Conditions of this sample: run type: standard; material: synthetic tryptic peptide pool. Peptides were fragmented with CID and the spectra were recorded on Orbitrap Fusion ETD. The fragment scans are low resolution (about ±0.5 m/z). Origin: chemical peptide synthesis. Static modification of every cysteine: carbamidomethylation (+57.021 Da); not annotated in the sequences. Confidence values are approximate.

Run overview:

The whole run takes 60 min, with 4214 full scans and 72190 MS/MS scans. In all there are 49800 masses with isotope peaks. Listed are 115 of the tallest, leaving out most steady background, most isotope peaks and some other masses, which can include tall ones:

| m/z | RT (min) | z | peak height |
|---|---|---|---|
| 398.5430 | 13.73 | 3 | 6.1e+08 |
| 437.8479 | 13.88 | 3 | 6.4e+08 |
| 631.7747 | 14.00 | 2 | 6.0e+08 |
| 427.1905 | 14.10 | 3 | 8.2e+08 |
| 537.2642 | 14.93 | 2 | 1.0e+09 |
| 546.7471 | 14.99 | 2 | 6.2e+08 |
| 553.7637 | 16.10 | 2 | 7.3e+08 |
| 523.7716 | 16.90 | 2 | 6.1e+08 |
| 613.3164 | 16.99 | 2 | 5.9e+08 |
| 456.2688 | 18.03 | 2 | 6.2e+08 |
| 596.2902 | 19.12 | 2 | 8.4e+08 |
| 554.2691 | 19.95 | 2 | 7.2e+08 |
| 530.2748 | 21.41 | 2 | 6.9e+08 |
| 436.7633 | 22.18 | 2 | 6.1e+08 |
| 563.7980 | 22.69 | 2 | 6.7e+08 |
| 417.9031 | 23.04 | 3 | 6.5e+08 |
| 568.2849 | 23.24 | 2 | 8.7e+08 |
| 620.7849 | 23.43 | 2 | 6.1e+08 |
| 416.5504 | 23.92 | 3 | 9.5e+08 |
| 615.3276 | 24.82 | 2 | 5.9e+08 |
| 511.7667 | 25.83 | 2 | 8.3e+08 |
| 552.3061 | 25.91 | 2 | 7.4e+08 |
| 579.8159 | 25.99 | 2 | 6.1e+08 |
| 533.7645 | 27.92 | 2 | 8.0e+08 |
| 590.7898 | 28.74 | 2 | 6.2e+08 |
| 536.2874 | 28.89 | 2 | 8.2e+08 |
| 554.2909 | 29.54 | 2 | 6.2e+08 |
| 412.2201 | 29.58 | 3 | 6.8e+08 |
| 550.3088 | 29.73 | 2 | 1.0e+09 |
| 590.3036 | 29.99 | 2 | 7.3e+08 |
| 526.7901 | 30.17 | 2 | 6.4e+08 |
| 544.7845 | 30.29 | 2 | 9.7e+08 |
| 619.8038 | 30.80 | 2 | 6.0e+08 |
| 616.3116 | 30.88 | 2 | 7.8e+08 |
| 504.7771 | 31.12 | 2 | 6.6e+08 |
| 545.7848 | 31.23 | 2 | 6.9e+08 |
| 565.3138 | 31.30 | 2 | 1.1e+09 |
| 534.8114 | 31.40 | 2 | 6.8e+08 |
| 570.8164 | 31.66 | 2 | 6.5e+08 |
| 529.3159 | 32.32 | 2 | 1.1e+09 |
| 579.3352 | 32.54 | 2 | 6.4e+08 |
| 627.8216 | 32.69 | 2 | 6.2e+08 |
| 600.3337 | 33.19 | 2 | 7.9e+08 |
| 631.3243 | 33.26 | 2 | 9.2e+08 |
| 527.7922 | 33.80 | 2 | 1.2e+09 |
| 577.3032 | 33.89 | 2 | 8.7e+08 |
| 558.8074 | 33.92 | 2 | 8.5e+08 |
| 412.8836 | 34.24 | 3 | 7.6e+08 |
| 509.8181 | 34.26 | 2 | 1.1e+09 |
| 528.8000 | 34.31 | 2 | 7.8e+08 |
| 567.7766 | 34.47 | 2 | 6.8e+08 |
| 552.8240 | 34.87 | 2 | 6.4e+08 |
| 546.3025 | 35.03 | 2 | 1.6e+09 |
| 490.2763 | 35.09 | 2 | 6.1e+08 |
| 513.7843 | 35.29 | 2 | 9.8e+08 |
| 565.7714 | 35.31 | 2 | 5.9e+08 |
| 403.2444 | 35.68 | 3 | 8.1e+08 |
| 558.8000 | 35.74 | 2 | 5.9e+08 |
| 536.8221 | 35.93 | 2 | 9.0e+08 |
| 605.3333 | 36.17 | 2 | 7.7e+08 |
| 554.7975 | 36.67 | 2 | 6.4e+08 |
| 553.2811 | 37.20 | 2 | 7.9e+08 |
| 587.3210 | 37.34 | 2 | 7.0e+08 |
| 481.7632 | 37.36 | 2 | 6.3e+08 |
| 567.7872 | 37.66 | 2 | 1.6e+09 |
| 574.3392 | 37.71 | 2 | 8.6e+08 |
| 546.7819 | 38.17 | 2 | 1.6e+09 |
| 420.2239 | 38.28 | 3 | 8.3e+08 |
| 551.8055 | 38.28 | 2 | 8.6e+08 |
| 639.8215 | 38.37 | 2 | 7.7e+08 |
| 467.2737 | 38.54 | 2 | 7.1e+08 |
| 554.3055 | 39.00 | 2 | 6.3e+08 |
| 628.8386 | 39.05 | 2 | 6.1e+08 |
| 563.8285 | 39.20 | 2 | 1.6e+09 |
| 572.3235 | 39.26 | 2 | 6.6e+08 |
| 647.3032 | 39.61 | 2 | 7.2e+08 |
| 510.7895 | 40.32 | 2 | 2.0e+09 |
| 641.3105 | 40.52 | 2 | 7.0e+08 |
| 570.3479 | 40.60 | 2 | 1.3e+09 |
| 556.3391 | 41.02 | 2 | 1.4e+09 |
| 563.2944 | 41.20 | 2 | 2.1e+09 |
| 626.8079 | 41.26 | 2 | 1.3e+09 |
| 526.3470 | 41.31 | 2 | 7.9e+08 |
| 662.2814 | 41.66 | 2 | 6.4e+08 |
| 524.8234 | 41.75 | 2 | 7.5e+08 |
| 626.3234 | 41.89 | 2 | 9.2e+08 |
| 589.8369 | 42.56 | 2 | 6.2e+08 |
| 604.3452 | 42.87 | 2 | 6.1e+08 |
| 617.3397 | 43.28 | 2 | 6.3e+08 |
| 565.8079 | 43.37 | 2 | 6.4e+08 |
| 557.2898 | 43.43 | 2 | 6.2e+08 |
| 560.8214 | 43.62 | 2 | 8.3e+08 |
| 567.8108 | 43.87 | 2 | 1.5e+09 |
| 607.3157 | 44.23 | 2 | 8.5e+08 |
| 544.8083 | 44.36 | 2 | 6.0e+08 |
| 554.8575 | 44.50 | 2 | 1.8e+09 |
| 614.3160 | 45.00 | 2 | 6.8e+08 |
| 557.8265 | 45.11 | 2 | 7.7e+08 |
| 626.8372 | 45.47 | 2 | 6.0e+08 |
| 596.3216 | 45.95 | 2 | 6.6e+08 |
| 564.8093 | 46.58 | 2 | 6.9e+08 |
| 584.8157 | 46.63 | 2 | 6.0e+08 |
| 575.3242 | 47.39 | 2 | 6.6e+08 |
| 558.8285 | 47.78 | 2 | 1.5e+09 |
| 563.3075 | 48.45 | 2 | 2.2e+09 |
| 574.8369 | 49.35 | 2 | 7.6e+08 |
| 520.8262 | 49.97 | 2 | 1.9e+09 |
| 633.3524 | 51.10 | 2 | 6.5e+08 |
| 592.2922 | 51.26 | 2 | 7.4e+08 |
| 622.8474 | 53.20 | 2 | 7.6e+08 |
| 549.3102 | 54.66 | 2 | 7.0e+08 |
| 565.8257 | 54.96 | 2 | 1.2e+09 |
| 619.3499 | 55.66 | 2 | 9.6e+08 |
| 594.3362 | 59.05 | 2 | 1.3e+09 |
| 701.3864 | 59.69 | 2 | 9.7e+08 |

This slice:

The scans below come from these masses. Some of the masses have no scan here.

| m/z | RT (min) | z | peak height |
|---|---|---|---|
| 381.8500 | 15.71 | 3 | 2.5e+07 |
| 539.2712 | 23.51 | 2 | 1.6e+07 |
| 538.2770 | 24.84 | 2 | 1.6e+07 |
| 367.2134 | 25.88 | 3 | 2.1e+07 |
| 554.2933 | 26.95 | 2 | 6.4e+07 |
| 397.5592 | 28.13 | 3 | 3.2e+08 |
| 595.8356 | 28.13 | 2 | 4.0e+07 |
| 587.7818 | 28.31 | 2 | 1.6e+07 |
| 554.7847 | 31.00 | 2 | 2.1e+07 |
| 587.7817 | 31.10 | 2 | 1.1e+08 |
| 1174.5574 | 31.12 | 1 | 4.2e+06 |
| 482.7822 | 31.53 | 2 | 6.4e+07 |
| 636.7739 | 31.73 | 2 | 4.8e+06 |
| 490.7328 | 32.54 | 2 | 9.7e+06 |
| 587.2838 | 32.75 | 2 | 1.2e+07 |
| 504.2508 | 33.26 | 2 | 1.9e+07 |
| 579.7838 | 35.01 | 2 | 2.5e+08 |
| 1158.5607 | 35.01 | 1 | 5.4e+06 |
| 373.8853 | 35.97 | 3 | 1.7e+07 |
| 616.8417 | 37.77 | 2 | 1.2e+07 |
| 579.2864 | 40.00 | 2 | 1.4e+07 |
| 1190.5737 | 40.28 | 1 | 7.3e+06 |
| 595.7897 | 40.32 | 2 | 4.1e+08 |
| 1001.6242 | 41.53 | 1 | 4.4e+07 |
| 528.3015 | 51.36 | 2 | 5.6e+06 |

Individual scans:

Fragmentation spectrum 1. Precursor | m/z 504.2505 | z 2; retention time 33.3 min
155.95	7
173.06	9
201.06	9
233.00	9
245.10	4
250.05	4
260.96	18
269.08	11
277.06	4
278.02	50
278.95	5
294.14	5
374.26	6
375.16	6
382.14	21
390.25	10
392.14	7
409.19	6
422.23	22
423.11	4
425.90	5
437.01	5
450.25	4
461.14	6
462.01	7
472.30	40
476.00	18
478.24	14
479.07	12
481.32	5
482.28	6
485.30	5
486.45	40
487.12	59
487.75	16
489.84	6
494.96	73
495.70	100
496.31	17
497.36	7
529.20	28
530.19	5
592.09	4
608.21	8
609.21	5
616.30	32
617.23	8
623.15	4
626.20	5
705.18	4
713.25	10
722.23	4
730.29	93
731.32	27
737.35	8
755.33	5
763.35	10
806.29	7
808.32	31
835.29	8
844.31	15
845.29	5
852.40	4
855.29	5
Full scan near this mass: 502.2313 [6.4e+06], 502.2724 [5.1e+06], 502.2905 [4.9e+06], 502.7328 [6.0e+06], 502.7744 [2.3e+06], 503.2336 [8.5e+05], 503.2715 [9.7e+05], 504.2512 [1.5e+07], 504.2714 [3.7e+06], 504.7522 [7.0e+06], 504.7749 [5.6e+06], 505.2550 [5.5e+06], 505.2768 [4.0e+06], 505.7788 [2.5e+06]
Peak annotations: y(6) = 730.29 | precursor-H2O++ = 494.96 | b(2) = 278.02 | y(5) = 616.30 | y(4) = 529.20 | y(6) isotope = 731.32 | y(3) = 382.14 | b(2)-NH3 = 260.96 | y(7) = 844.31 | y(2) = 269.08 | y(6)-NH3 = 713.25 | b(5)-H2O = 608.21 | y(5) isotope = 617.23 | b(7)-NH3 = 835.29 | b(3) = 392.14 | y(1) = 155.95 | b(4)-NH3 = 462.01 | b(3)-NH3 = 375.16 | b(4)-H2O = 461.14 | y(7) isotope = 845.29 | y(4) isotope = 530.19 | b(5) = 626.20 | b(6)-NH3 = 722.23 | a(2) = 250.05 | b(7) = 852.40
Possible identities:
* YNNSFILH: high

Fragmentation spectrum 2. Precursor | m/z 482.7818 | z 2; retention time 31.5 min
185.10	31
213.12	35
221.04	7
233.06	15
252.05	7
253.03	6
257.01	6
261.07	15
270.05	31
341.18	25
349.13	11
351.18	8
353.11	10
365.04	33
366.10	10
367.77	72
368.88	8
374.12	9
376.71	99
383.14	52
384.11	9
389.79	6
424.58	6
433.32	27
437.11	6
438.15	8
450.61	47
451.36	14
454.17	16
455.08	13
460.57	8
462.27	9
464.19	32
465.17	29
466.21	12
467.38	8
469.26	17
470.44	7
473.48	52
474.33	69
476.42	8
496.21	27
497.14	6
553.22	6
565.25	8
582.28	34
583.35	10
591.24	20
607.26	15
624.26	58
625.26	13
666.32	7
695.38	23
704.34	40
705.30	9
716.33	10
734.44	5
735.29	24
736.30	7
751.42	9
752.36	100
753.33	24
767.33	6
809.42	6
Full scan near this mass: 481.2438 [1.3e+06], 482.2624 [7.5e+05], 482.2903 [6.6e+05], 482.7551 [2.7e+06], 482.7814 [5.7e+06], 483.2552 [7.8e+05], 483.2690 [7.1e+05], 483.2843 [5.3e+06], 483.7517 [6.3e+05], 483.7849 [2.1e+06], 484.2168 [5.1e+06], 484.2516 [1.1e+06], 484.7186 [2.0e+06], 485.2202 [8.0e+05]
Peak annotations: y(6) = 752.36 | y(6)++ = 376.71 | y(5) = 624.26 | y(3) = 383.14 | precursor-H2O++ = 473.48 | b(2) = 213.12 | b(5) = 582.28 | y(3)-H2O = 365.04 | a(2) = 185.10 | y(2) = 270.05 | y(4) = 496.21 | y(7)++ = 433.32 | b(3) = 341.18 | y(6)-NH3 = 735.29 | y(6) isotope = 753.33 | b(6) = 695.38 | b(4) = 469.26 | y(5)-NH3 = 607.26 | y(5) isotope = 625.26 | b(5) isotope = 583.35 | y(3) isotope = 384.11 | b(5)-NH3 = 565.25 | y(2)-H2O = 252.05 | y(6)-NH3 isotope = 736.30 | y(4) isotope = 497.14 | b(7) = 809.42
Possible identities:
* VLQQLLNH: high

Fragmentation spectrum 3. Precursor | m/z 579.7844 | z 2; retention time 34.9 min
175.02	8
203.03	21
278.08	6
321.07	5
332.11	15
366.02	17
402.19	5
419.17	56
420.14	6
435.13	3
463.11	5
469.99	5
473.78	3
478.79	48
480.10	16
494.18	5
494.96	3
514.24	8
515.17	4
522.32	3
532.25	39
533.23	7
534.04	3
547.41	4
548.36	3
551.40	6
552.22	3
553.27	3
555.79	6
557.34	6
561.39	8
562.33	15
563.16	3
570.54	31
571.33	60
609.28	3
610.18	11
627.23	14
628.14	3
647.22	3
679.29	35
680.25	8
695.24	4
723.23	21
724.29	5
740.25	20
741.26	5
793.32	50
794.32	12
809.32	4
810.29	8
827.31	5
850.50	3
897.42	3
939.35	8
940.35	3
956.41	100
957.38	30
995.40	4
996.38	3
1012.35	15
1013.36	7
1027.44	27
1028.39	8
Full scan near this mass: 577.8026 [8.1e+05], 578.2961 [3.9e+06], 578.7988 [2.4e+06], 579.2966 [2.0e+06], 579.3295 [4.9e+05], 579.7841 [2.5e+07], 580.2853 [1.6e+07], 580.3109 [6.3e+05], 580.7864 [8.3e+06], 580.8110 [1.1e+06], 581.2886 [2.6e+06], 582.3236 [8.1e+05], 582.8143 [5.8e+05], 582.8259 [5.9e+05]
Peak annotations: y(8) = 956.41 | y(4) = 419.17 | y(7) = 793.32 | y(8)++ = 478.79 | y(5) = 532.25 | y(6) = 679.29 | precursor-H2O++ = 570.54 | y(8) isotope = 957.38 | y(9) = 1027.44 | b(6)-NH3 = 723.23 | b(2) = 203.03 | b(6) = 740.25 | b(3) = 366.02 | b(4) = 480.10 | y(3) = 332.11 | b(9) = 1012.35 | b(5) = 627.23 | y(7) isotope = 794.32 | b(5)-NH3 = 610.18 | a(2) = 175.02 | y(6) isotope = 680.25 | y(9) isotope = 1028.39 | b(7)-NH3 = 810.29 | y(8)-NH3 = 939.35 | b(9) isotope = 1013.36 | y(5) isotope = 533.23 | y(4) isotope = 420.14 | b(7) = 827.31 | y(4)-NH3 = 402.19 | b(6)-NH3 isotope = 724.29 | b(4)-NH3 = 463.11 | b(6) isotope = 741.26 | b(9)-NH3 = 995.40 | b(7)-H2O = 809.32 | y(8)-NH3 isotope = 940.35 | b(5) isotope = 628.14
Possible identities:
* MAYNFLSGQK: high

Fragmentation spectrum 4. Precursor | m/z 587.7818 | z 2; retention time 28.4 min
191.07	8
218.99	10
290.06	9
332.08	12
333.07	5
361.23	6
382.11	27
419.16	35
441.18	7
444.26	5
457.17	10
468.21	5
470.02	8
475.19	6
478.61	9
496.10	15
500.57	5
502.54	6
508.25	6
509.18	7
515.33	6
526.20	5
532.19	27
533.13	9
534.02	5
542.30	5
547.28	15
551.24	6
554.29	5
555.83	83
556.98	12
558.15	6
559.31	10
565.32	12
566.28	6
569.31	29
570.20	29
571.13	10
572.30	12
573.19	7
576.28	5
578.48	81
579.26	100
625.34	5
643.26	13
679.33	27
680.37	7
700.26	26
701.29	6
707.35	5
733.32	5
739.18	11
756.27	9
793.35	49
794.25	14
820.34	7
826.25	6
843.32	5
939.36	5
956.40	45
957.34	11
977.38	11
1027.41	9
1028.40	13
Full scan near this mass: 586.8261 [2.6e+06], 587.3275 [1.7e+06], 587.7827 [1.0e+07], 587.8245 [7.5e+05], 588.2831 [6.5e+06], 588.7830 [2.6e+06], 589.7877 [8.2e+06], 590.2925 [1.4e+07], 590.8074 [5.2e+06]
Relative to scan 3, this peptide measures about 15.99 Da heavier. Recurring here: that scan's y(3), y(4), y(5), y(6), y(7), y(8), y(8)++ and y(9). Shifted by that mass: that scan's b(2) to 218.99, b(3) to 382.11, b(4) to 496.10, b(5) to 643.26, b(6) to 756.27.
Peak annotations: precursor-H2O++ = 579.26 | y(7) = 793.35 | y(8) = 956.40 | y(4) = 419.16 | y(6) = 679.33 | b(3) = 382.11 | y(5) = 532.19 | b(4) = 496.10 | y(7) isotope = 794.25 | b(5) = 643.26 | b(9) = 1028.40 | y(3) = 332.08 | y(8) isotope = 957.34 | b(6)-NH3 = 739.18 | b(2) = 218.99 | b(6) = 756.27 | y(5) isotope = 533.13 | y(9) = 1027.41 | y(8)++ = 478.61 | a(2) = 191.07 | y(6) isotope = 680.37 | b(7)-NH3 = 826.25 | b(7) = 843.32 | y(8)-NH3 = 939.36 | a(4) = 468.21
Possible identities:
* M(+15.99)AYNFLSGQK: high

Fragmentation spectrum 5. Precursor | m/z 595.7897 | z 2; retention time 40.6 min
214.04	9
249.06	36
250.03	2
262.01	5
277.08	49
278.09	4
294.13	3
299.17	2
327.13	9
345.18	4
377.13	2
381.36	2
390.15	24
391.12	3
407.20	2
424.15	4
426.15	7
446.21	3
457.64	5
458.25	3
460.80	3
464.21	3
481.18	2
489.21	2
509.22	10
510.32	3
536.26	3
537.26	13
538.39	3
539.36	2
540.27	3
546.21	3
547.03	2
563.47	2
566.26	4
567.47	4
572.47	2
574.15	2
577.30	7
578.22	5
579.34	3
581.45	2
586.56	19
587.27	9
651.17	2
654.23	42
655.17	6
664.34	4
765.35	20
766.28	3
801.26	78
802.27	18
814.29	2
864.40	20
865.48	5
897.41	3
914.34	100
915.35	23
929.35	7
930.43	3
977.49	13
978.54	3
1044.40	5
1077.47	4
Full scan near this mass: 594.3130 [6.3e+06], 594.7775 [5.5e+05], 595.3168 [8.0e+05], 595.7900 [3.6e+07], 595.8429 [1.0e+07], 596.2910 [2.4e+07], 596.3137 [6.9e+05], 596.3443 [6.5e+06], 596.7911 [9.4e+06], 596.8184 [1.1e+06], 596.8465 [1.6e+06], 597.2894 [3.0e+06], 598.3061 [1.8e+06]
Peak annotations: y(8) = 914.34 | y(7) = 801.26 | b(2) = 277.08 | y(6) = 654.23 | a(2) = 249.06 | b(3) = 390.15 | y(8) isotope = 915.35 | precursor-H2O++ = 586.56 | y(7) isotope = 802.27 | b(4) = 537.26 | a(4) = 509.22 | b(8) = 929.35 | y(6) isotope = 655.17 | y(8)++ = 457.64 | b(9) = 1044.40 | y(2) = 262.01 | y(9) = 1077.47 | a(5) = 566.26 | b(8) isotope = 930.43 | y(4) = 540.27 | b(4) isotope = 538.39 | y(8)-NH3 = 897.41 | b(3) isotope = 391.12 | b(7) = 814.29 | y(3) = 377.13
Possible identities:
* LYIFGGYDDK: high

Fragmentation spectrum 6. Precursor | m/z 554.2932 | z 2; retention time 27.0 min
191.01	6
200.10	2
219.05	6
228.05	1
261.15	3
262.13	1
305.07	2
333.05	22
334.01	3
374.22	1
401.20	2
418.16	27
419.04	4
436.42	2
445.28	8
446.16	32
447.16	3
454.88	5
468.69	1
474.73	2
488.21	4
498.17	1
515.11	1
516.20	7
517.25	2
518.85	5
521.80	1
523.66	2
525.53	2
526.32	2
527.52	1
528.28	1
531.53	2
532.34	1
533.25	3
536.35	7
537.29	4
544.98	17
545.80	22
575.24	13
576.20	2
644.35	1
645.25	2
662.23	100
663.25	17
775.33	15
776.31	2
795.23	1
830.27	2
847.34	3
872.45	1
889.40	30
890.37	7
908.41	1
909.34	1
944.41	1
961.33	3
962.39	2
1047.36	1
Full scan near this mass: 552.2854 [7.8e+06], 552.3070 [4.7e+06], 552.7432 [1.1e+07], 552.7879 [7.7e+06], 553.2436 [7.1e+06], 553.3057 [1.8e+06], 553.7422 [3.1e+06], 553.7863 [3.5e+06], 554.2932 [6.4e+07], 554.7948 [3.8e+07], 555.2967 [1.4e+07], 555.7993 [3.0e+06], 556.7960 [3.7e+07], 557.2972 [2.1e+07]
Peak annotations: y(6) = 662.23 | b(4) = 446.16 | y(8) = 889.40 | a(4) = 418.16 | b(3) = 333.05 | y(6) isotope = 663.25 | precursor-H2O++ = 544.98 | y(7) = 775.33 | y(5) = 575.24 | y(8)++ = 445.28 | b(5)-NH3 = 516.20 | y(8) isotope = 890.37 | b(2) = 219.05 | a(2) = 191.01 | y(9)++ = 518.85 | y(4) = 488.21 | b(5) = 533.25 | b(4) isotope = 447.16 | y(2) = 261.15 | b(9) = 961.33 | b(8) = 847.34 | b(8)-NH3 = 830.27 | y(6)-NH3 = 645.25 | y(5) isotope = 576.20 | y(7) isotope = 776.31 | a(3) = 305.07 | b(9) isotope = 962.39 | b(5)-NH3 isotope = 517.25 | y(3) = 374.22
Possible identities:
* AFNISSNLNK: high

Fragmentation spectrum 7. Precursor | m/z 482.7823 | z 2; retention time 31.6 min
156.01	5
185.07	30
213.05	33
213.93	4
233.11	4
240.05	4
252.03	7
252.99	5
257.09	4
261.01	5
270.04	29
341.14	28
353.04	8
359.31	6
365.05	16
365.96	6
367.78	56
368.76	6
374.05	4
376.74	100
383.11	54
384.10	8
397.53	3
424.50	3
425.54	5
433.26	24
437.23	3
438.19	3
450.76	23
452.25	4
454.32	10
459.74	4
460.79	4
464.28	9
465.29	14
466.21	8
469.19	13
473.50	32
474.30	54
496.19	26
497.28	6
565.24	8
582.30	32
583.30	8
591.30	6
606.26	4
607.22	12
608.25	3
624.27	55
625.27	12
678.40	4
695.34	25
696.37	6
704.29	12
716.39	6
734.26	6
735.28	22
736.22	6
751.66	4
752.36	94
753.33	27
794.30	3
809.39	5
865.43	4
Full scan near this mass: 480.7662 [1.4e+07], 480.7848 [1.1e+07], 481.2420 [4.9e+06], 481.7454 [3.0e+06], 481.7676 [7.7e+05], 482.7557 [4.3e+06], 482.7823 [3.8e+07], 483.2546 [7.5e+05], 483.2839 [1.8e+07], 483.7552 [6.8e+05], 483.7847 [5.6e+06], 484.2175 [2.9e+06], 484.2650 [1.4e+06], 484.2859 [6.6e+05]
Same precursor as scan 2 and at about the same time. The peaks in common include scan 2's b(7), y(2), y(3), y(4), y(5), y(6), y(6)++ and y(7)++.
Peak annotations: y(6)++ = 376.74 | y(6) = 752.36 | y(5) = 624.27 | y(3) = 383.11 | b(2) = 213.05 | b(5) = 582.30 | precursor-H2O++ = 473.50 | a(2) = 185.07 | y(2) = 270.04 | b(3) = 341.14 | y(6) isotope = 753.33 | y(4) = 496.19 | b(6) = 695.34 | y(7)++ = 433.26 | y(6)-NH3 = 735.28 | y(3)-H2O = 365.05 | b(4) = 469.19 | y(5)-NH3 = 607.22 | y(5) isotope = 625.27 | y(3) isotope = 384.10 | b(5) isotope = 583.30 | b(5)-NH3 = 565.24 | y(2)-H2O = 252.03 | y(6)-NH3 isotope = 736.22 | b(6) isotope = 696.37 | y(4) isotope = 497.28 | y(3)-H2O isotope = 365.96 | y(1) = 156.01 | b(7) = 809.39 | b(6)-NH3 = 678.40 | y(5)-H2O = 606.26 | y(7) = 865.43 | b(4)-NH3 = 452.25 | y(5)-NH3 isotope = 608.25
Possible identities:
* VLQQLLNH: high

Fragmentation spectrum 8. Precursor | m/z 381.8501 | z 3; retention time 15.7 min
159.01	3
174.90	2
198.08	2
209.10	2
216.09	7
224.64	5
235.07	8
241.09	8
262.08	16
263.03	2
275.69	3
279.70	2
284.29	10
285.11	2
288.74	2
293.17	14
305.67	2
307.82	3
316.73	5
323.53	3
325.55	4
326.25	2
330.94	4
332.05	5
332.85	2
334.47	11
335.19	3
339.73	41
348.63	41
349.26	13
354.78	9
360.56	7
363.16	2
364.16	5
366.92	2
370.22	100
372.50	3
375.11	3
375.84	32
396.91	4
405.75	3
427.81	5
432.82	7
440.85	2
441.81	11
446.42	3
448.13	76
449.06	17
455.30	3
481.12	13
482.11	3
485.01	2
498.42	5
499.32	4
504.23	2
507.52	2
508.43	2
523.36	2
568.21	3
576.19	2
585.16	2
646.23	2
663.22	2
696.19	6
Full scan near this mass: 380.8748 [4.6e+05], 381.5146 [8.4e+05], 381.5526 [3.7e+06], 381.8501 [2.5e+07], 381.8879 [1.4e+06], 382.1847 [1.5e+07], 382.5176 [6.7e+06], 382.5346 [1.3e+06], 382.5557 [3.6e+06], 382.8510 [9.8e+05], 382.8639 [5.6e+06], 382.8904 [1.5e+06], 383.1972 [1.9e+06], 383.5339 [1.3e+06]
Peak annotations: y(3) = 448.13 | b(6)++ = 348.63 | b(6)-H2O++ = 339.73 | precursor-H2O+++ = 375.84 | y(3) isotope = 449.06 | y(2) = 262.08 | b(4) = 481.12 | b(7)++ = 441.81 | b(4)++ = 241.09 | b(2) = 235.07 | b(6) = 696.19 | y(5)++ = 332.05 | y(6)++ = 405.75 | b(5) = 568.21 | b(4) isotope = 482.11 | W immonium = 159.01 | y(5) = 663.22 | y(4) = 576.19
Possible identities:
* PHVM(+15.99)SQWSR: high

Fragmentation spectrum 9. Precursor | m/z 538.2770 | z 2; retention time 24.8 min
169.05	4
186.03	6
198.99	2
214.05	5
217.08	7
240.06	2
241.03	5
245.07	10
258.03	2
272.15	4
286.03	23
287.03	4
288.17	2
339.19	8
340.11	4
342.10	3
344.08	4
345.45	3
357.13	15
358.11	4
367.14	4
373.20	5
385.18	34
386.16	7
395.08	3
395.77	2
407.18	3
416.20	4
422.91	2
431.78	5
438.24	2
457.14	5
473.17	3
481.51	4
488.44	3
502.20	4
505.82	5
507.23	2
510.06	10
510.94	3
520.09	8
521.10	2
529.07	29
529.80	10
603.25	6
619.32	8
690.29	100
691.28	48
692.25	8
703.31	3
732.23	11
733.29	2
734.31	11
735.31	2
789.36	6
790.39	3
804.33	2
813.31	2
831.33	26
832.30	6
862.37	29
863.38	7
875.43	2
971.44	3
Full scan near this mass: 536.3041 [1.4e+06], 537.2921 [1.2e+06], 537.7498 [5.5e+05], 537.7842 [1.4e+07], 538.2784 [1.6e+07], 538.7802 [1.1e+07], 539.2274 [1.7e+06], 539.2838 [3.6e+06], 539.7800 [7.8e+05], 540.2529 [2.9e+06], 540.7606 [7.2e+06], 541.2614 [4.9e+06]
Peak annotations: precursor-H2O++ = 529.07 | y(7) = 831.33 | y(6) = 732.23 | b(2) = 245.07 | a(2) = 217.08 | y(5) = 603.25 | y(7) isotope = 832.30 | y(3) = 373.20 | y(4) = 502.20 | b(3) = 344.08 | y(2) = 272.15 | b(4) = 473.17 | b(6) = 703.31 | y(6) isotope = 733.29 | b(7) = 804.33 | y(7)-H2O = 813.31
Possible identities:
* LMVETETPR: high

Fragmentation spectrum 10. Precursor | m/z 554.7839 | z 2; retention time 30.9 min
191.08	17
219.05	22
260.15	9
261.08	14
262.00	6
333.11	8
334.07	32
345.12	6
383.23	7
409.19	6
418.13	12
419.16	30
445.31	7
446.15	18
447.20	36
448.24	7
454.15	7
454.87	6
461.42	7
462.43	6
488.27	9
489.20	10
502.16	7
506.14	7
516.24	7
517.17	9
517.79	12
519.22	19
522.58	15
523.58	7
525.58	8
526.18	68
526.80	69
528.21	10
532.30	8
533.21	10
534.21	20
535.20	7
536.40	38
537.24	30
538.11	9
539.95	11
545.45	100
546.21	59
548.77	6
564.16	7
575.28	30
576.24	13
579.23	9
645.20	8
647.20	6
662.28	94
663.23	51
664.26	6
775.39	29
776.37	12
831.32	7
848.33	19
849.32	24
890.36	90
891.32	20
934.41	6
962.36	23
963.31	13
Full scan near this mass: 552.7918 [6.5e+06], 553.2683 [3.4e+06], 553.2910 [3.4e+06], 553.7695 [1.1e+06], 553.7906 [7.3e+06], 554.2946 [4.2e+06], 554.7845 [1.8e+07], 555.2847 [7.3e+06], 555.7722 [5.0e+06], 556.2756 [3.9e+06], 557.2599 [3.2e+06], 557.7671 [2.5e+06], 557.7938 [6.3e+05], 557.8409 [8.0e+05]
Relative to scan 6, the neutral mass is about 0.98 Da heavier. Recurring here: that scan's b(2), y(2), y(4), y(5), y(6), y(7) and y(9)++.
Peak annotations: precursor-H2O++ = 545.45 | y(6) = 662.28 | y(8) = 890.36 | y(6) isotope = 663.23 | b(4) = 447.20 | b(3) = 334.07 | a(4) = 419.16 | y(5) = 575.28 | y(7) = 775.39 | b(9) = 962.36 | b(2) = 219.05 | b(5) = 534.21 | y(8) isotope = 891.32 | b(8) = 848.33 | y(9)++ = 519.22 | a(2) = 191.08 | y(2) = 261.08 | b(9) isotope = 963.31 | y(5) isotope = 576.24 | y(7) isotope = 776.37 | y(4) = 488.27 | b(5)-NH3 = 517.17 | b(5)-H2O = 516.24 | b(8)-NH3 = 831.32 | b(4) isotope = 448.24 | a(5) = 506.14 | b(5) isotope = 535.20 | a(9) = 934.41
Possible identities:
* AFN(+0.98)ISSNLNK: high

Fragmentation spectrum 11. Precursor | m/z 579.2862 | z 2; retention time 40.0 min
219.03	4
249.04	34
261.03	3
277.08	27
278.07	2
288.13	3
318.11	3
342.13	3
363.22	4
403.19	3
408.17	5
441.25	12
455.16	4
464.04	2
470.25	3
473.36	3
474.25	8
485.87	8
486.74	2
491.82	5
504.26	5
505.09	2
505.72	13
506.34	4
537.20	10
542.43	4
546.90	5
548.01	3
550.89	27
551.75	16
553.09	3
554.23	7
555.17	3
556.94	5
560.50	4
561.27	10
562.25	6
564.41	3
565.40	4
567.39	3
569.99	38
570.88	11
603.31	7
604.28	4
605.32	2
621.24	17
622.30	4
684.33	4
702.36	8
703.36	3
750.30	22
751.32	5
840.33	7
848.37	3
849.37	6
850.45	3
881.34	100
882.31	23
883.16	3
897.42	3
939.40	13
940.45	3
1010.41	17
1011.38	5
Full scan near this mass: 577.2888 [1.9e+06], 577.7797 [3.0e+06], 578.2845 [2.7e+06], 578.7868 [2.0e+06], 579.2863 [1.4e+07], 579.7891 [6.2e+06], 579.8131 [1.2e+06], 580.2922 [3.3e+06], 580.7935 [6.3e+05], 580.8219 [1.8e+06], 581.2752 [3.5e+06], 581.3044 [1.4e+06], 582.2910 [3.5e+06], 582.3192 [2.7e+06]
Peak annotations: y(7) = 881.34 | precursor-H2O++ = 569.99 | a(2) = 249.04 | b(2) = 277.08 | y(7) isotope = 882.31 | y(6) = 750.30 | b(8) = 1010.41 | y(5) = 621.24 | b(7) = 939.40 | b(8)++ = 505.72 | y(7)++ = 441.25 | b(4) = 537.20 | y(4) = 474.25 | y(5)-H2O = 603.31 | b(6) = 840.33 | b(8) isotope = 1011.38 | b(3) = 408.17 | y(6) isotope = 751.32 | y(2) = 219.03 | b(5) = 684.33 | y(5) isotope = 622.30 | b(7) isotope = 940.45 | y(3) = 318.11
Possible identities:
* YIMEFRVAE: high

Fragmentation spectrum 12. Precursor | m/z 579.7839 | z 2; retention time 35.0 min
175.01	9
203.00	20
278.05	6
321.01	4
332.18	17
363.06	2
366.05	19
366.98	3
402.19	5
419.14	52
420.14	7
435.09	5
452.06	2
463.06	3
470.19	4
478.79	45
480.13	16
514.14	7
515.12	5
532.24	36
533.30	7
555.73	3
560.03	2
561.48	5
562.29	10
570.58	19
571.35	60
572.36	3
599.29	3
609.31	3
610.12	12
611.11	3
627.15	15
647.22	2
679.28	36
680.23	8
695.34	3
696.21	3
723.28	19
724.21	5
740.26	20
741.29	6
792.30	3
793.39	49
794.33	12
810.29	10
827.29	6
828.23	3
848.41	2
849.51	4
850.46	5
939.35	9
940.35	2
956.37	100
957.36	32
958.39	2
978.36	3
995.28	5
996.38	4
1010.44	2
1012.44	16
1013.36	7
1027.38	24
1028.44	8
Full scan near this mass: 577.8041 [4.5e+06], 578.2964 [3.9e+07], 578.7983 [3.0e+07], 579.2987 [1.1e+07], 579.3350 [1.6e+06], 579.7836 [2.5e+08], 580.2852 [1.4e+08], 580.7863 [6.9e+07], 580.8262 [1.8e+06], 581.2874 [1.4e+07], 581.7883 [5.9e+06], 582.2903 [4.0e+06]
The same precursor as scan 3 and at about the same time. Recurring here: that scan's y(3), y(4), y(5), y(6), y(7), y(8), y(8)++ and y(9).
Peak annotations: y(8) = 956.37 | y(4) = 419.14 | y(7) = 793.39 | y(8)++ = 478.79 | y(5) = 532.24 | y(6) = 679.28 | y(8) isotope = 957.36 | y(9) = 1027.38 | b(2) = 203.00 | b(6) = 740.26 | precursor-H2O++ = 570.58 | b(3) = 366.05 | b(6)-NH3 = 723.28 | y(3) = 332.18 | b(9) = 1012.44 | b(4) = 480.13 | b(5) = 627.15 | y(7) isotope = 794.33 | b(5)-NH3 = 610.12 | b(7)-NH3 = 810.29 | a(2) = 175.01 | y(8)-NH3 = 939.35 | y(6) isotope = 680.23 | y(9) isotope = 1028.44 | y(5) isotope = 533.30 | b(9) isotope = 1013.36 | y(4) isotope = 420.14 | b(7) = 827.29 | b(6) isotope = 741.29 | y(4)-NH3 = 402.19 | b(9)-NH3 = 995.28 | b(6)-NH3 isotope = 724.21 | b(9)-NH3 isotope = 996.38 | b(4)-NH3 = 463.06 | b(3) isotope = 366.98 | b(7) isotope = 828.23 | b(5)-NH3 isotope = 611.11 | y(8)-NH3 isotope = 940.35 | y(9)-NH3 = 1010.44 | a(4) = 452.06
Possible identities:
* MAYNFLSGQK: high

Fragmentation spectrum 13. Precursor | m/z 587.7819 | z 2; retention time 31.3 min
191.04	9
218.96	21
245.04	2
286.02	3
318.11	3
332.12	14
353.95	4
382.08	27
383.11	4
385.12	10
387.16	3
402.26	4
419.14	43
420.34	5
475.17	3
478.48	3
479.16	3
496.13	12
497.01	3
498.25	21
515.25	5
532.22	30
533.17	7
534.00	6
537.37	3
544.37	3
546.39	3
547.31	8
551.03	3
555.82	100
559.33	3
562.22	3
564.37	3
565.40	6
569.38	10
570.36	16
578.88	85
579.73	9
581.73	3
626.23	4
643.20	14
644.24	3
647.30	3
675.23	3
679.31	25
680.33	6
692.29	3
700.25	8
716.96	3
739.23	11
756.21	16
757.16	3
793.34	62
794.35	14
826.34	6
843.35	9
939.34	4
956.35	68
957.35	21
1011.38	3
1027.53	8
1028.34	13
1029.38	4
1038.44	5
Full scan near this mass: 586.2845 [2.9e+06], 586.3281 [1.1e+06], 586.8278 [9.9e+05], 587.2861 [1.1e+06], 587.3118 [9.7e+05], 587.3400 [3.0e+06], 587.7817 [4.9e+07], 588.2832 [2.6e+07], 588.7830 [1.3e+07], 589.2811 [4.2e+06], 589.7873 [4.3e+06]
The same precursor as scan 4, but 3 min later. The peaks in common include that scan's b(9), y(3), y(4), y(5), y(6), y(7), y(8) and y(9).
Peak annotations: precursor-H2O++ = 578.88 | y(8) = 956.35 | y(7) = 793.34 | y(4) = 419.14 | y(5) = 532.22 | b(3) = 382.08 | y(6) = 679.31 | b(2) = 218.96 | y(8) isotope = 957.35 | b(6) = 756.21 | y(3) = 332.12 | y(7) isotope = 794.35 | b(5) = 643.20 | b(9) = 1028.34 | b(4) = 496.13 | b(6)-NH3 = 739.23 | a(2) = 191.04 | b(7) = 843.35 | y(9) = 1027.53 | y(5) isotope = 533.17 | y(6) isotope = 680.33 | b(7)-NH3 = 826.34 | y(5)-NH3 = 515.25 | y(4) isotope = 420.34 | b(9) isotope = 1029.38 | b(5)-NH3 = 626.23 | b(3) isotope = 383.11 | y(8)-NH3 = 939.34 | b(6) isotope = 757.16 | b(4)-NH3 = 479.16 | b(9)-NH3 = 1011.38 | b(5) isotope = 644.24 | b(4) isotope = 497.01
Possible identities:
* M(+15.99)AYNFLSGQK: high

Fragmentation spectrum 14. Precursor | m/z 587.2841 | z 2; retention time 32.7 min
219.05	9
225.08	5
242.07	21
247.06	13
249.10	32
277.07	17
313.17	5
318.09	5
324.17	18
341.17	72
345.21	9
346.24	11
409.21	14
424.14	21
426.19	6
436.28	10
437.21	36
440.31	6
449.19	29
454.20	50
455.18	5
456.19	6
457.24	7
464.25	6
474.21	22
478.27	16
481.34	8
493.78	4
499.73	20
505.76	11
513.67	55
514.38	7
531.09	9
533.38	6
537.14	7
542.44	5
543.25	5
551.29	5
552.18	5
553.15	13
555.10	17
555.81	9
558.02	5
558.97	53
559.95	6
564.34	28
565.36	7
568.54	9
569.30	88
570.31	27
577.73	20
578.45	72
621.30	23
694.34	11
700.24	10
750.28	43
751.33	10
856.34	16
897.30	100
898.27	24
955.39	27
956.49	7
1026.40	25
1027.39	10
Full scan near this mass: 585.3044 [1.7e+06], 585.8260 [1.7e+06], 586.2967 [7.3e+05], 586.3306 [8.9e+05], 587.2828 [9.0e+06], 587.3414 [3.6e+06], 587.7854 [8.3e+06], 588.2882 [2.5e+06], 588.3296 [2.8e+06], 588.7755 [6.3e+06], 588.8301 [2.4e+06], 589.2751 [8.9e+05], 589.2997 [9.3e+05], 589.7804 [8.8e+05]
Compared with scan 11, this peptide measures about 16.00 Da heavier. Shared peaks include scan 11's b(2), y(2), y(3), y(4), y(5) and y(6). Shifted by that mass: scan 11's b(3) to 424.14, b(4) to 553.15, b(5) to 700.24, b(6) to 856.34, b(7) to 955.39.
Peak annotations: y(7) = 897.30 | precursor-H2O++ = 578.45 | b(8)++ = 513.67 | y(6) = 750.28 | a(2) = 249.10 | y(7)++ = 449.19 | b(7) = 955.39 | b(8) = 1026.40 | y(7) isotope = 898.27 | y(5) = 621.30 | y(4) = 474.21 | b(3) = 424.14 | b(2) = 277.07 | b(7)++ = 478.27 | b(6) = 856.34 | b(4) = 553.15 | y(8)++ = 505.76 | b(5) = 700.24 | b(8) isotope = 1027.39 | y(6) isotope = 751.33 | y(2) = 219.05 | b(7) isotope = 956.49 | y(4)-NH3 = 457.24 | y(4)-H2O = 456.19 | y(3) = 318.09
Possible identities:
* YIM(+15.99)EFRVAE: high

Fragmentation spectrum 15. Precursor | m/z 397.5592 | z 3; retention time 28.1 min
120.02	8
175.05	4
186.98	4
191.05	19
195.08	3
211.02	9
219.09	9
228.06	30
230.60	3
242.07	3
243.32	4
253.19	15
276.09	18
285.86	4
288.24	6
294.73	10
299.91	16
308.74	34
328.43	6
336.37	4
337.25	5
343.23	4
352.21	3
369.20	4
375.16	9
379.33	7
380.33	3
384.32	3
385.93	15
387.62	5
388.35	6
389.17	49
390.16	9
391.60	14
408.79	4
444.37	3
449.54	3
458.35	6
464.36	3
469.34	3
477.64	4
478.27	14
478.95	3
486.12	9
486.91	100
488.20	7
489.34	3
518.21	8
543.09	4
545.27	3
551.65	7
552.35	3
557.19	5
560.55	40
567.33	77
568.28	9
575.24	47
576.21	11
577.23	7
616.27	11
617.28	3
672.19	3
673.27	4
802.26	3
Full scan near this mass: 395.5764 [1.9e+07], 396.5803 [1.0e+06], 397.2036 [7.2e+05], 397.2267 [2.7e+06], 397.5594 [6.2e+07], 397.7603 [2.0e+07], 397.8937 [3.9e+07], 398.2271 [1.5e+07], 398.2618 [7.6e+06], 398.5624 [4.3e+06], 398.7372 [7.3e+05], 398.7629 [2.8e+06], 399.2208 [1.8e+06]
Peak annotations: y(8)++ = 486.91 | y(3) = 389.17 | y(5) = 575.24 | y(9)++ = 560.55 | b(5)++ = 308.74 | a(2) = 191.05 | y(2) = 276.09 | precursor-H2O+++ = 391.60 | y(8)-NH3++ or y(8)-H2O++ = 478.27 | y(5) isotope = 576.21 | b(5) = 616.27 | y(3) isotope = 390.16 | b(2) = 219.09 | b(3) = 375.16 | F immonium = 120.02 | y(4) = 518.21 | b(4) = 488.20 | y(5)++ = 288.24 | b(8)++ = 458.35 | b(6)++ = 337.25 | y(1) = 175.05 | b(6) = 673.27 | y(7)++ = 408.79 | b(5) isotope = 617.28 | b(7) = 802.26 | y(6)++ = 352.21
Possible identities:
* AFRLQGELTR: high

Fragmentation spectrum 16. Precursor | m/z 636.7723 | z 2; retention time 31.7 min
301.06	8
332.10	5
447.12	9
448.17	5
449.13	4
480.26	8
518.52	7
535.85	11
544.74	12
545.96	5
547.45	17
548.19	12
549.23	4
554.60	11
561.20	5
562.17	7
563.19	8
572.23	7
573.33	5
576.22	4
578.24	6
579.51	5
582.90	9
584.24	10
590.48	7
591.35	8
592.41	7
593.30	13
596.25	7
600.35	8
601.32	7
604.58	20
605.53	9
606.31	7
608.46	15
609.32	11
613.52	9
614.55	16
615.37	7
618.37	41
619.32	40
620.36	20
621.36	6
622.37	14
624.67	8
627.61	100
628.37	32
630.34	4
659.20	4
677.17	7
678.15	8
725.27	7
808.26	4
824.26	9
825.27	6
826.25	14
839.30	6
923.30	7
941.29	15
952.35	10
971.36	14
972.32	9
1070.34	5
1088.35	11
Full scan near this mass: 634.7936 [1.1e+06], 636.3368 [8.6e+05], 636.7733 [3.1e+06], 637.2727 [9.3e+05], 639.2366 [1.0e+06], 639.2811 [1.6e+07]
Peak annotations: none
Possible identities: unknown

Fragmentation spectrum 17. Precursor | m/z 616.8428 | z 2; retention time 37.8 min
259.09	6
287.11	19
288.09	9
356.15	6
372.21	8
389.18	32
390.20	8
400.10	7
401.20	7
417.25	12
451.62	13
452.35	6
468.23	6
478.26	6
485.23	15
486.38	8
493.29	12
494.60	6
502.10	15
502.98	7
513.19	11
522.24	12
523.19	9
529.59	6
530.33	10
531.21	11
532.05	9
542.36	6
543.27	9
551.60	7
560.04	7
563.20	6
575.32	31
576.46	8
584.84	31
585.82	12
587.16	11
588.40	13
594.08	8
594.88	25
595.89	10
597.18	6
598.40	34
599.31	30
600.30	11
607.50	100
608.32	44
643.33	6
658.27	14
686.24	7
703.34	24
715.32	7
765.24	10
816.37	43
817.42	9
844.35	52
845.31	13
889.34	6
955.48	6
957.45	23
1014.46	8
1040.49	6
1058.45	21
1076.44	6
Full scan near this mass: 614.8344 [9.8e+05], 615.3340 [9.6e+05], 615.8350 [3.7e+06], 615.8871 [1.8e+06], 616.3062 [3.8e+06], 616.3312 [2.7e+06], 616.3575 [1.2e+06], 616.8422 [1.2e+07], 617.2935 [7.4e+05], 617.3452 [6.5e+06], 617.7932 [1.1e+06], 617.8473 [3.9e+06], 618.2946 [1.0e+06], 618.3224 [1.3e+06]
Relative to scan 15, the neutral mass is about 42.02 Da heavier. Shared peaks include that scan's y(5). Shifted by that mass: that scan's b(3) to 417.25, b(4) to 530.33, b(5) to 658.27, b(6) to 715.32, b(7) to 844.35.
Peak annotations: precursor-H2O++ = 607.50 | b(7) = 844.35 | y(7) = 816.37 | y(3) or a(3) = 389.18 | y(5) = 575.32 | y(6) = 703.34 | b(8) = 957.45 | b(9) = 1058.45 | b(5) = 658.27 | b(7) isotope = 845.31 | b(3) = 417.25 | b(4)-NH3 = 513.19 | b(4) = 530.33 | y(7) isotope = 817.42 | y(5) isotope = 576.46 | y(3)-NH3 = 372.21 | y(6)-NH3 = 686.24 | b(3)-NH3 = 400.10 | b(6) = 715.32 | y(8)-NH3 = 955.48 | b(9)-H2O = 1040.49 | y(2)-NH3 = 259.09
Possible identities:
* (+42.01)-AFRLQGELTR: fairly high

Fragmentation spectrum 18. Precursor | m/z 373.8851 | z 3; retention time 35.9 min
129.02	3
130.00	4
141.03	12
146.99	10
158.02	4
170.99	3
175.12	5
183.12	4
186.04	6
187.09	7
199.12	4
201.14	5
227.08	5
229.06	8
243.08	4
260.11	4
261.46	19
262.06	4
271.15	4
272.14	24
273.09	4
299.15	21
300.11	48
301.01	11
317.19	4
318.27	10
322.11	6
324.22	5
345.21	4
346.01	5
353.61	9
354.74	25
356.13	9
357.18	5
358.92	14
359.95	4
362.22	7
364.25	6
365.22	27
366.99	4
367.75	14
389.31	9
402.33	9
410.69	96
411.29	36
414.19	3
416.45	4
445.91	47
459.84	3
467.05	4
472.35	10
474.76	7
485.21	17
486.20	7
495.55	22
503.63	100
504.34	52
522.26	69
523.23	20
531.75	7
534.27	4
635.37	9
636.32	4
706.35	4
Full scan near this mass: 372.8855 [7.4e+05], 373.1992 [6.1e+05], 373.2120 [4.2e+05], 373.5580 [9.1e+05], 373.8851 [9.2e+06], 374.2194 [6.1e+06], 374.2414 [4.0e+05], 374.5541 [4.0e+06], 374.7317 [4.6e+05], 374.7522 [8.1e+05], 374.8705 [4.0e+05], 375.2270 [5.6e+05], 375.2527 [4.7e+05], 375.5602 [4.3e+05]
Peak annotations: y(8)++ = 503.63 | y(7)++ = 410.69 | y(4) = 522.26 | b(2) = 300.11 | a(2) = 272.14 | y(4) isotope = 523.23 | y(4)++ = 261.46 | b(4) = 485.21 | y(5)++ = 318.27 | y(5) = 635.37 | y(6)++ = 353.61 | b(4) isotope = 486.20 | y(1) = 175.12 | y(6) = 706.35 | y(5) isotope = 636.32 | b(3) = 414.19
Possible identities:
* IWNALPHLR: high

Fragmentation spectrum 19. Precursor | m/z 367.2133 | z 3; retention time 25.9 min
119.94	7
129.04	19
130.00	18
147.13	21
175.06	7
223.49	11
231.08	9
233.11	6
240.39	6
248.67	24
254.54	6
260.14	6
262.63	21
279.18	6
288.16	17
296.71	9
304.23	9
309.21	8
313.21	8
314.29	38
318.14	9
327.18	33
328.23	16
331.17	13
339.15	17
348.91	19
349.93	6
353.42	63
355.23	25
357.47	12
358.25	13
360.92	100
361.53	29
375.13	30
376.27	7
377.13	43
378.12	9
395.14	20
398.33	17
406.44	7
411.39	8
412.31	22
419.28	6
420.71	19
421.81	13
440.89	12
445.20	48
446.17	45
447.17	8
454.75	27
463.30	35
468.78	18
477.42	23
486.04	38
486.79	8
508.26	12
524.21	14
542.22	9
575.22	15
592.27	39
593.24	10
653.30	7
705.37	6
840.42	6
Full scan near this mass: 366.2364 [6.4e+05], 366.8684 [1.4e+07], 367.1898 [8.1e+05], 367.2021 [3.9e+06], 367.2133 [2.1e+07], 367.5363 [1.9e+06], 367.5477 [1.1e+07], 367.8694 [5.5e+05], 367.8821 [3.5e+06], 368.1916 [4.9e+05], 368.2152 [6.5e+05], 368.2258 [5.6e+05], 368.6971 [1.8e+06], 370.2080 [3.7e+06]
Peak annotations: y(6)++ = 353.42 | b(3)-NH3 = 377.13 | y(8)++ = 486.04 | precursor-H2O+++ = 361.53 | b(8)++ or y(8)-H2O++ = 477.42 | y(1) = 147.13 | b(2)++ or y(1)-H2O = 129.04 | b(7)++ = 420.71 | b(3)-NH3 isotope = 378.12 | F immonium = 119.94 | b(7) = 840.42 | y(2) = 260.14
Possible identities:
* QKHLGFELK: medium

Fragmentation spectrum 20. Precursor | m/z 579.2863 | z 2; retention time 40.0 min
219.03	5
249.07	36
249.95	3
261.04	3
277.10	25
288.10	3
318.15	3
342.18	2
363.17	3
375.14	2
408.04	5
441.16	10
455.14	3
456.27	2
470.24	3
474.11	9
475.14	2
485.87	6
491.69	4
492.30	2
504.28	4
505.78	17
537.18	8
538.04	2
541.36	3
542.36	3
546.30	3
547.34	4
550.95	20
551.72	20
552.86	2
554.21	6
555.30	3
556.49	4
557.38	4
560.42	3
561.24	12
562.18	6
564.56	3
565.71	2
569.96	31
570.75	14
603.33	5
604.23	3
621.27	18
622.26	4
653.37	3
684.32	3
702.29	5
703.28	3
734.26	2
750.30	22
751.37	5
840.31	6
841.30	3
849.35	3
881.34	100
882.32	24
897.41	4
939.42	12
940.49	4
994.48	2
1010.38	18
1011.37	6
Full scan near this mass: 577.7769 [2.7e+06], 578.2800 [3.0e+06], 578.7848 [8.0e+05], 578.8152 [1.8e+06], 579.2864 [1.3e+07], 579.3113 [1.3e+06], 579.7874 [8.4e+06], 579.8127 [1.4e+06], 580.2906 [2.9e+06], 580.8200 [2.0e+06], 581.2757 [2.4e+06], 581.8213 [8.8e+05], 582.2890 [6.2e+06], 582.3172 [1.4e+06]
The same precursor as scan 11 and at about the same time. Shared peaks include scan 11's b(8)++, y(2), y(3), y(4), y(5), y(6), y(7) and y(7)++.
Peak annotations: y(7) = 881.34 | a(2) = 249.07 | precursor-H2O++ = 569.96 | b(2) = 277.10 | y(7) isotope = 882.32 | y(6) = 750.30 | y(5) = 621.27 | b(8) = 1010.38 | b(8)++ = 505.78 | b(7) = 939.42 | y(7)++ = 441.16 | y(4) = 474.11 | b(4) = 537.18 | b(6) = 840.31 | b(8) isotope = 1011.37 | y(2) = 219.03 | b(3) = 408.04 | y(6) isotope = 751.37 | y(5)-H2O = 603.33 | y(5) isotope = 622.26 | b(7) isotope = 940.49 | b(5) = 684.32 | b(6) isotope = 841.30 | y(3) = 318.15 | b(4) isotope = 538.04 | y(4) isotope = 475.14 | y(8) = 994.48
Possible identities:
* YIMEFRVAE: high

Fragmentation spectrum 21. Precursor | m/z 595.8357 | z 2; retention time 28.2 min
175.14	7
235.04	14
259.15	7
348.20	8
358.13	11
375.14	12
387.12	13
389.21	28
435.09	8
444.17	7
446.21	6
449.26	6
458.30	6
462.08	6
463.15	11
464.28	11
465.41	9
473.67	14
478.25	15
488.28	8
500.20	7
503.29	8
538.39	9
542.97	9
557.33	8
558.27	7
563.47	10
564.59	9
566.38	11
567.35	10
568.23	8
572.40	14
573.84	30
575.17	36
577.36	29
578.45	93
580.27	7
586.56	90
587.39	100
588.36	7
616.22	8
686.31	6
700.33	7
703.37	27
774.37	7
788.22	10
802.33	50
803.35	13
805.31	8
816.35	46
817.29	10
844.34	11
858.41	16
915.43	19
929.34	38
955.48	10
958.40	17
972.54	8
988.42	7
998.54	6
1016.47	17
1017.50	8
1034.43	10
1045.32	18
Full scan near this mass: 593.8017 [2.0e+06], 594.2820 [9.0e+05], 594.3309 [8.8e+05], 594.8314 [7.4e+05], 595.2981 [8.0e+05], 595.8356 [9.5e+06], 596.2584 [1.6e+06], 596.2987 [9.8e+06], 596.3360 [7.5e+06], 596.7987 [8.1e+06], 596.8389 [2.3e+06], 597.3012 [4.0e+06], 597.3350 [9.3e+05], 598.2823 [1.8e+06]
Same neutral mass as scan 15, in a different charge state and at about the same time. Recurring here: scan 15's b(3), b(4), b(5), b(7), b(8)++, y(1), y(3) and y(5).
Peak annotations: precursor-H2O++ = 586.56 | b(7) = 802.33 | y(7) = 816.35 | y(5) = 575.17 | y(3) = 389.21 | y(6) = 703.37 | b(8) = 915.43 | b(9) = 1016.47 | b(7) isotope = 803.35 | b(3) = 375.14 | b(3)-NH3 = 358.13 | y(7) isotope = 817.29 | y(8)-NH3 = 955.48 | b(4) = 488.28 | b(5) = 616.22 | y(8) = 972.54 | y(5)-H2O = 557.33 | b(9) isotope = 1017.50 | a(9) = 988.42 | y(1) = 175.14 | y(2)-NH3 = 259.15 | y(4)-H2O = 500.20 | a(7) = 774.37 | y(6)-NH3 = 686.31 | b(8)++ = 458.30 | b(9)-H2O = 998.54
Possible identities:
* AFRLQGELTR: high

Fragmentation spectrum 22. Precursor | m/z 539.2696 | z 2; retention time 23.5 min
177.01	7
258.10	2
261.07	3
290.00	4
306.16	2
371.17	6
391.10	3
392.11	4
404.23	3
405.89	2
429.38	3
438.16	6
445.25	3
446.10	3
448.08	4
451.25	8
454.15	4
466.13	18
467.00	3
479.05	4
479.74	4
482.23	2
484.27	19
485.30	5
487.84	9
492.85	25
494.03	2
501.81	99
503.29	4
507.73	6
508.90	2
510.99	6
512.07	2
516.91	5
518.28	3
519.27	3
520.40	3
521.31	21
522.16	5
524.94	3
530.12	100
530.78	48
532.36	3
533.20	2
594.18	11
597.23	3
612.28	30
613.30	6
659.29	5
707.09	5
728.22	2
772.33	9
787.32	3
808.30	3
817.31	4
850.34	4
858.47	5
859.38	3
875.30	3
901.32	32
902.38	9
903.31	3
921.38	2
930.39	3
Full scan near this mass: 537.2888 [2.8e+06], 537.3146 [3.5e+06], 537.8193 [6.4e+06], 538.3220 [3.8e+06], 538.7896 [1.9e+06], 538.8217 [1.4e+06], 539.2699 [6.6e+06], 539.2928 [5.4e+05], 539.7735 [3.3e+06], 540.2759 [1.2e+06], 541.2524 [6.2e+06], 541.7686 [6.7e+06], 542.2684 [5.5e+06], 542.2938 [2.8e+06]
Peak annotations: precursor-H2O++ = 530.12 | b(8)++ = 501.81 | b(7) = 901.32 | b(5) = 612.28 | b(8)-H2O++ = 492.85 | b(4) = 484.27 | y(4) = 466.13 | y(5) = 594.18 | b(6) = 772.33 | b(7) isotope = 902.38 | b(7)++ = 451.25 | y(2) = 177.01 | b(3) = 371.17 | b(5) isotope = 613.30 | b(4) isotope = 485.30 | y(4)-H2O = 448.08 | y(4) isotope = 467.00 | y(3) = 306.16 | y(8) = 921.38 | b(2) = 258.10
Possible identities:
* RTLLQCETG: high

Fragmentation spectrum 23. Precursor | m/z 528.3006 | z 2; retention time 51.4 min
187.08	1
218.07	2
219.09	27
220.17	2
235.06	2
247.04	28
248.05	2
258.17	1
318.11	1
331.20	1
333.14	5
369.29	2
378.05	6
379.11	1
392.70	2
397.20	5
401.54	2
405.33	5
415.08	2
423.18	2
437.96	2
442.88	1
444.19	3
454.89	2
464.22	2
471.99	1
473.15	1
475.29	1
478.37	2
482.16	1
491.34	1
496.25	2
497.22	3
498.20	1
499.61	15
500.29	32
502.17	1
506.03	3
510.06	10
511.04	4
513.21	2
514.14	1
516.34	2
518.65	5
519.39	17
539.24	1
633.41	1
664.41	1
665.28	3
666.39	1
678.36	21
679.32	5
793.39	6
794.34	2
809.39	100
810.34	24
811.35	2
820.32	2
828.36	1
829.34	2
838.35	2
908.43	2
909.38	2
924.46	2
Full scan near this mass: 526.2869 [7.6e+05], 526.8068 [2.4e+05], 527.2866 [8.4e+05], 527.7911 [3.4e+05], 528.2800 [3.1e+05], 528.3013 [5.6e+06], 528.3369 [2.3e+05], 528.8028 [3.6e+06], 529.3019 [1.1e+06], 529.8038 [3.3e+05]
Peak annotations: y(7) = 809.39 | b(2) = 247.04 | a(2) = 219.09 | y(7) isotope = 810.34 | y(6) = 678.36 | precursor-H2O++ = 519.39 | b(3) = 378.05 | y(7)++ = 405.33 | y(6) isotope = 679.32 | a(4) = 497.22 | y(4) = 444.19 | b(8) = 909.38 | y(8) = 908.43 | b(3) isotope = 379.11
Possible identities:
* FVMFSILAK: high

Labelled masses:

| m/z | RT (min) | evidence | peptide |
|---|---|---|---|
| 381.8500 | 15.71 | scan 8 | PHVM(+15.99)SQWSR |
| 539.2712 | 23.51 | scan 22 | RTLLQCETG |
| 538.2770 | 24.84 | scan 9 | LMVETETPR |
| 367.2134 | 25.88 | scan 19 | QKHLGFELK (uncertain) |
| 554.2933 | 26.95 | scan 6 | AFNISSNLNK |
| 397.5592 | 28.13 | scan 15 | AFRLQGELTR |
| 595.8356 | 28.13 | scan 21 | AFRLQGELTR |
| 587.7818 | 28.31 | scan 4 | M(+15.99)AYNFLSGQK |
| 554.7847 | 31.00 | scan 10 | AFN(+0.98)ISSNLNK |
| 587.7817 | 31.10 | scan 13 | M(+15.99)AYNFLSGQK |
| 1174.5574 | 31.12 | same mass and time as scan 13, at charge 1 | M(+15.99)AYNFLSGQK |
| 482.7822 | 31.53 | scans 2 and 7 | VLQQLLNH |
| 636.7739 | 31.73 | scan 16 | unassigned |
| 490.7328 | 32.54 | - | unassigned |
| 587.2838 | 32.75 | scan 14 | YIM(+15.99)EFRVAE |
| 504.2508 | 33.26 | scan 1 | YNNSFILH |
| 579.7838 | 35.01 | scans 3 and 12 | MAYNFLSGQK |
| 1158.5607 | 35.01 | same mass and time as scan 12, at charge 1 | MAYNFLSGQK |
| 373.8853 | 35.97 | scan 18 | IWNALPHLR |
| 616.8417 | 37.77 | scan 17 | (+42.01)-AFRLQGELTR |
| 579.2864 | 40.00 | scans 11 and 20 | YIMEFRVAE |
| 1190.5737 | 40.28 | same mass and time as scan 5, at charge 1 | LYIFGGYDDK |
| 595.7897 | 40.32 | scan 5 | LYIFGGYDDK |
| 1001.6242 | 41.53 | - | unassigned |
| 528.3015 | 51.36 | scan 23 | FVMFSILAK |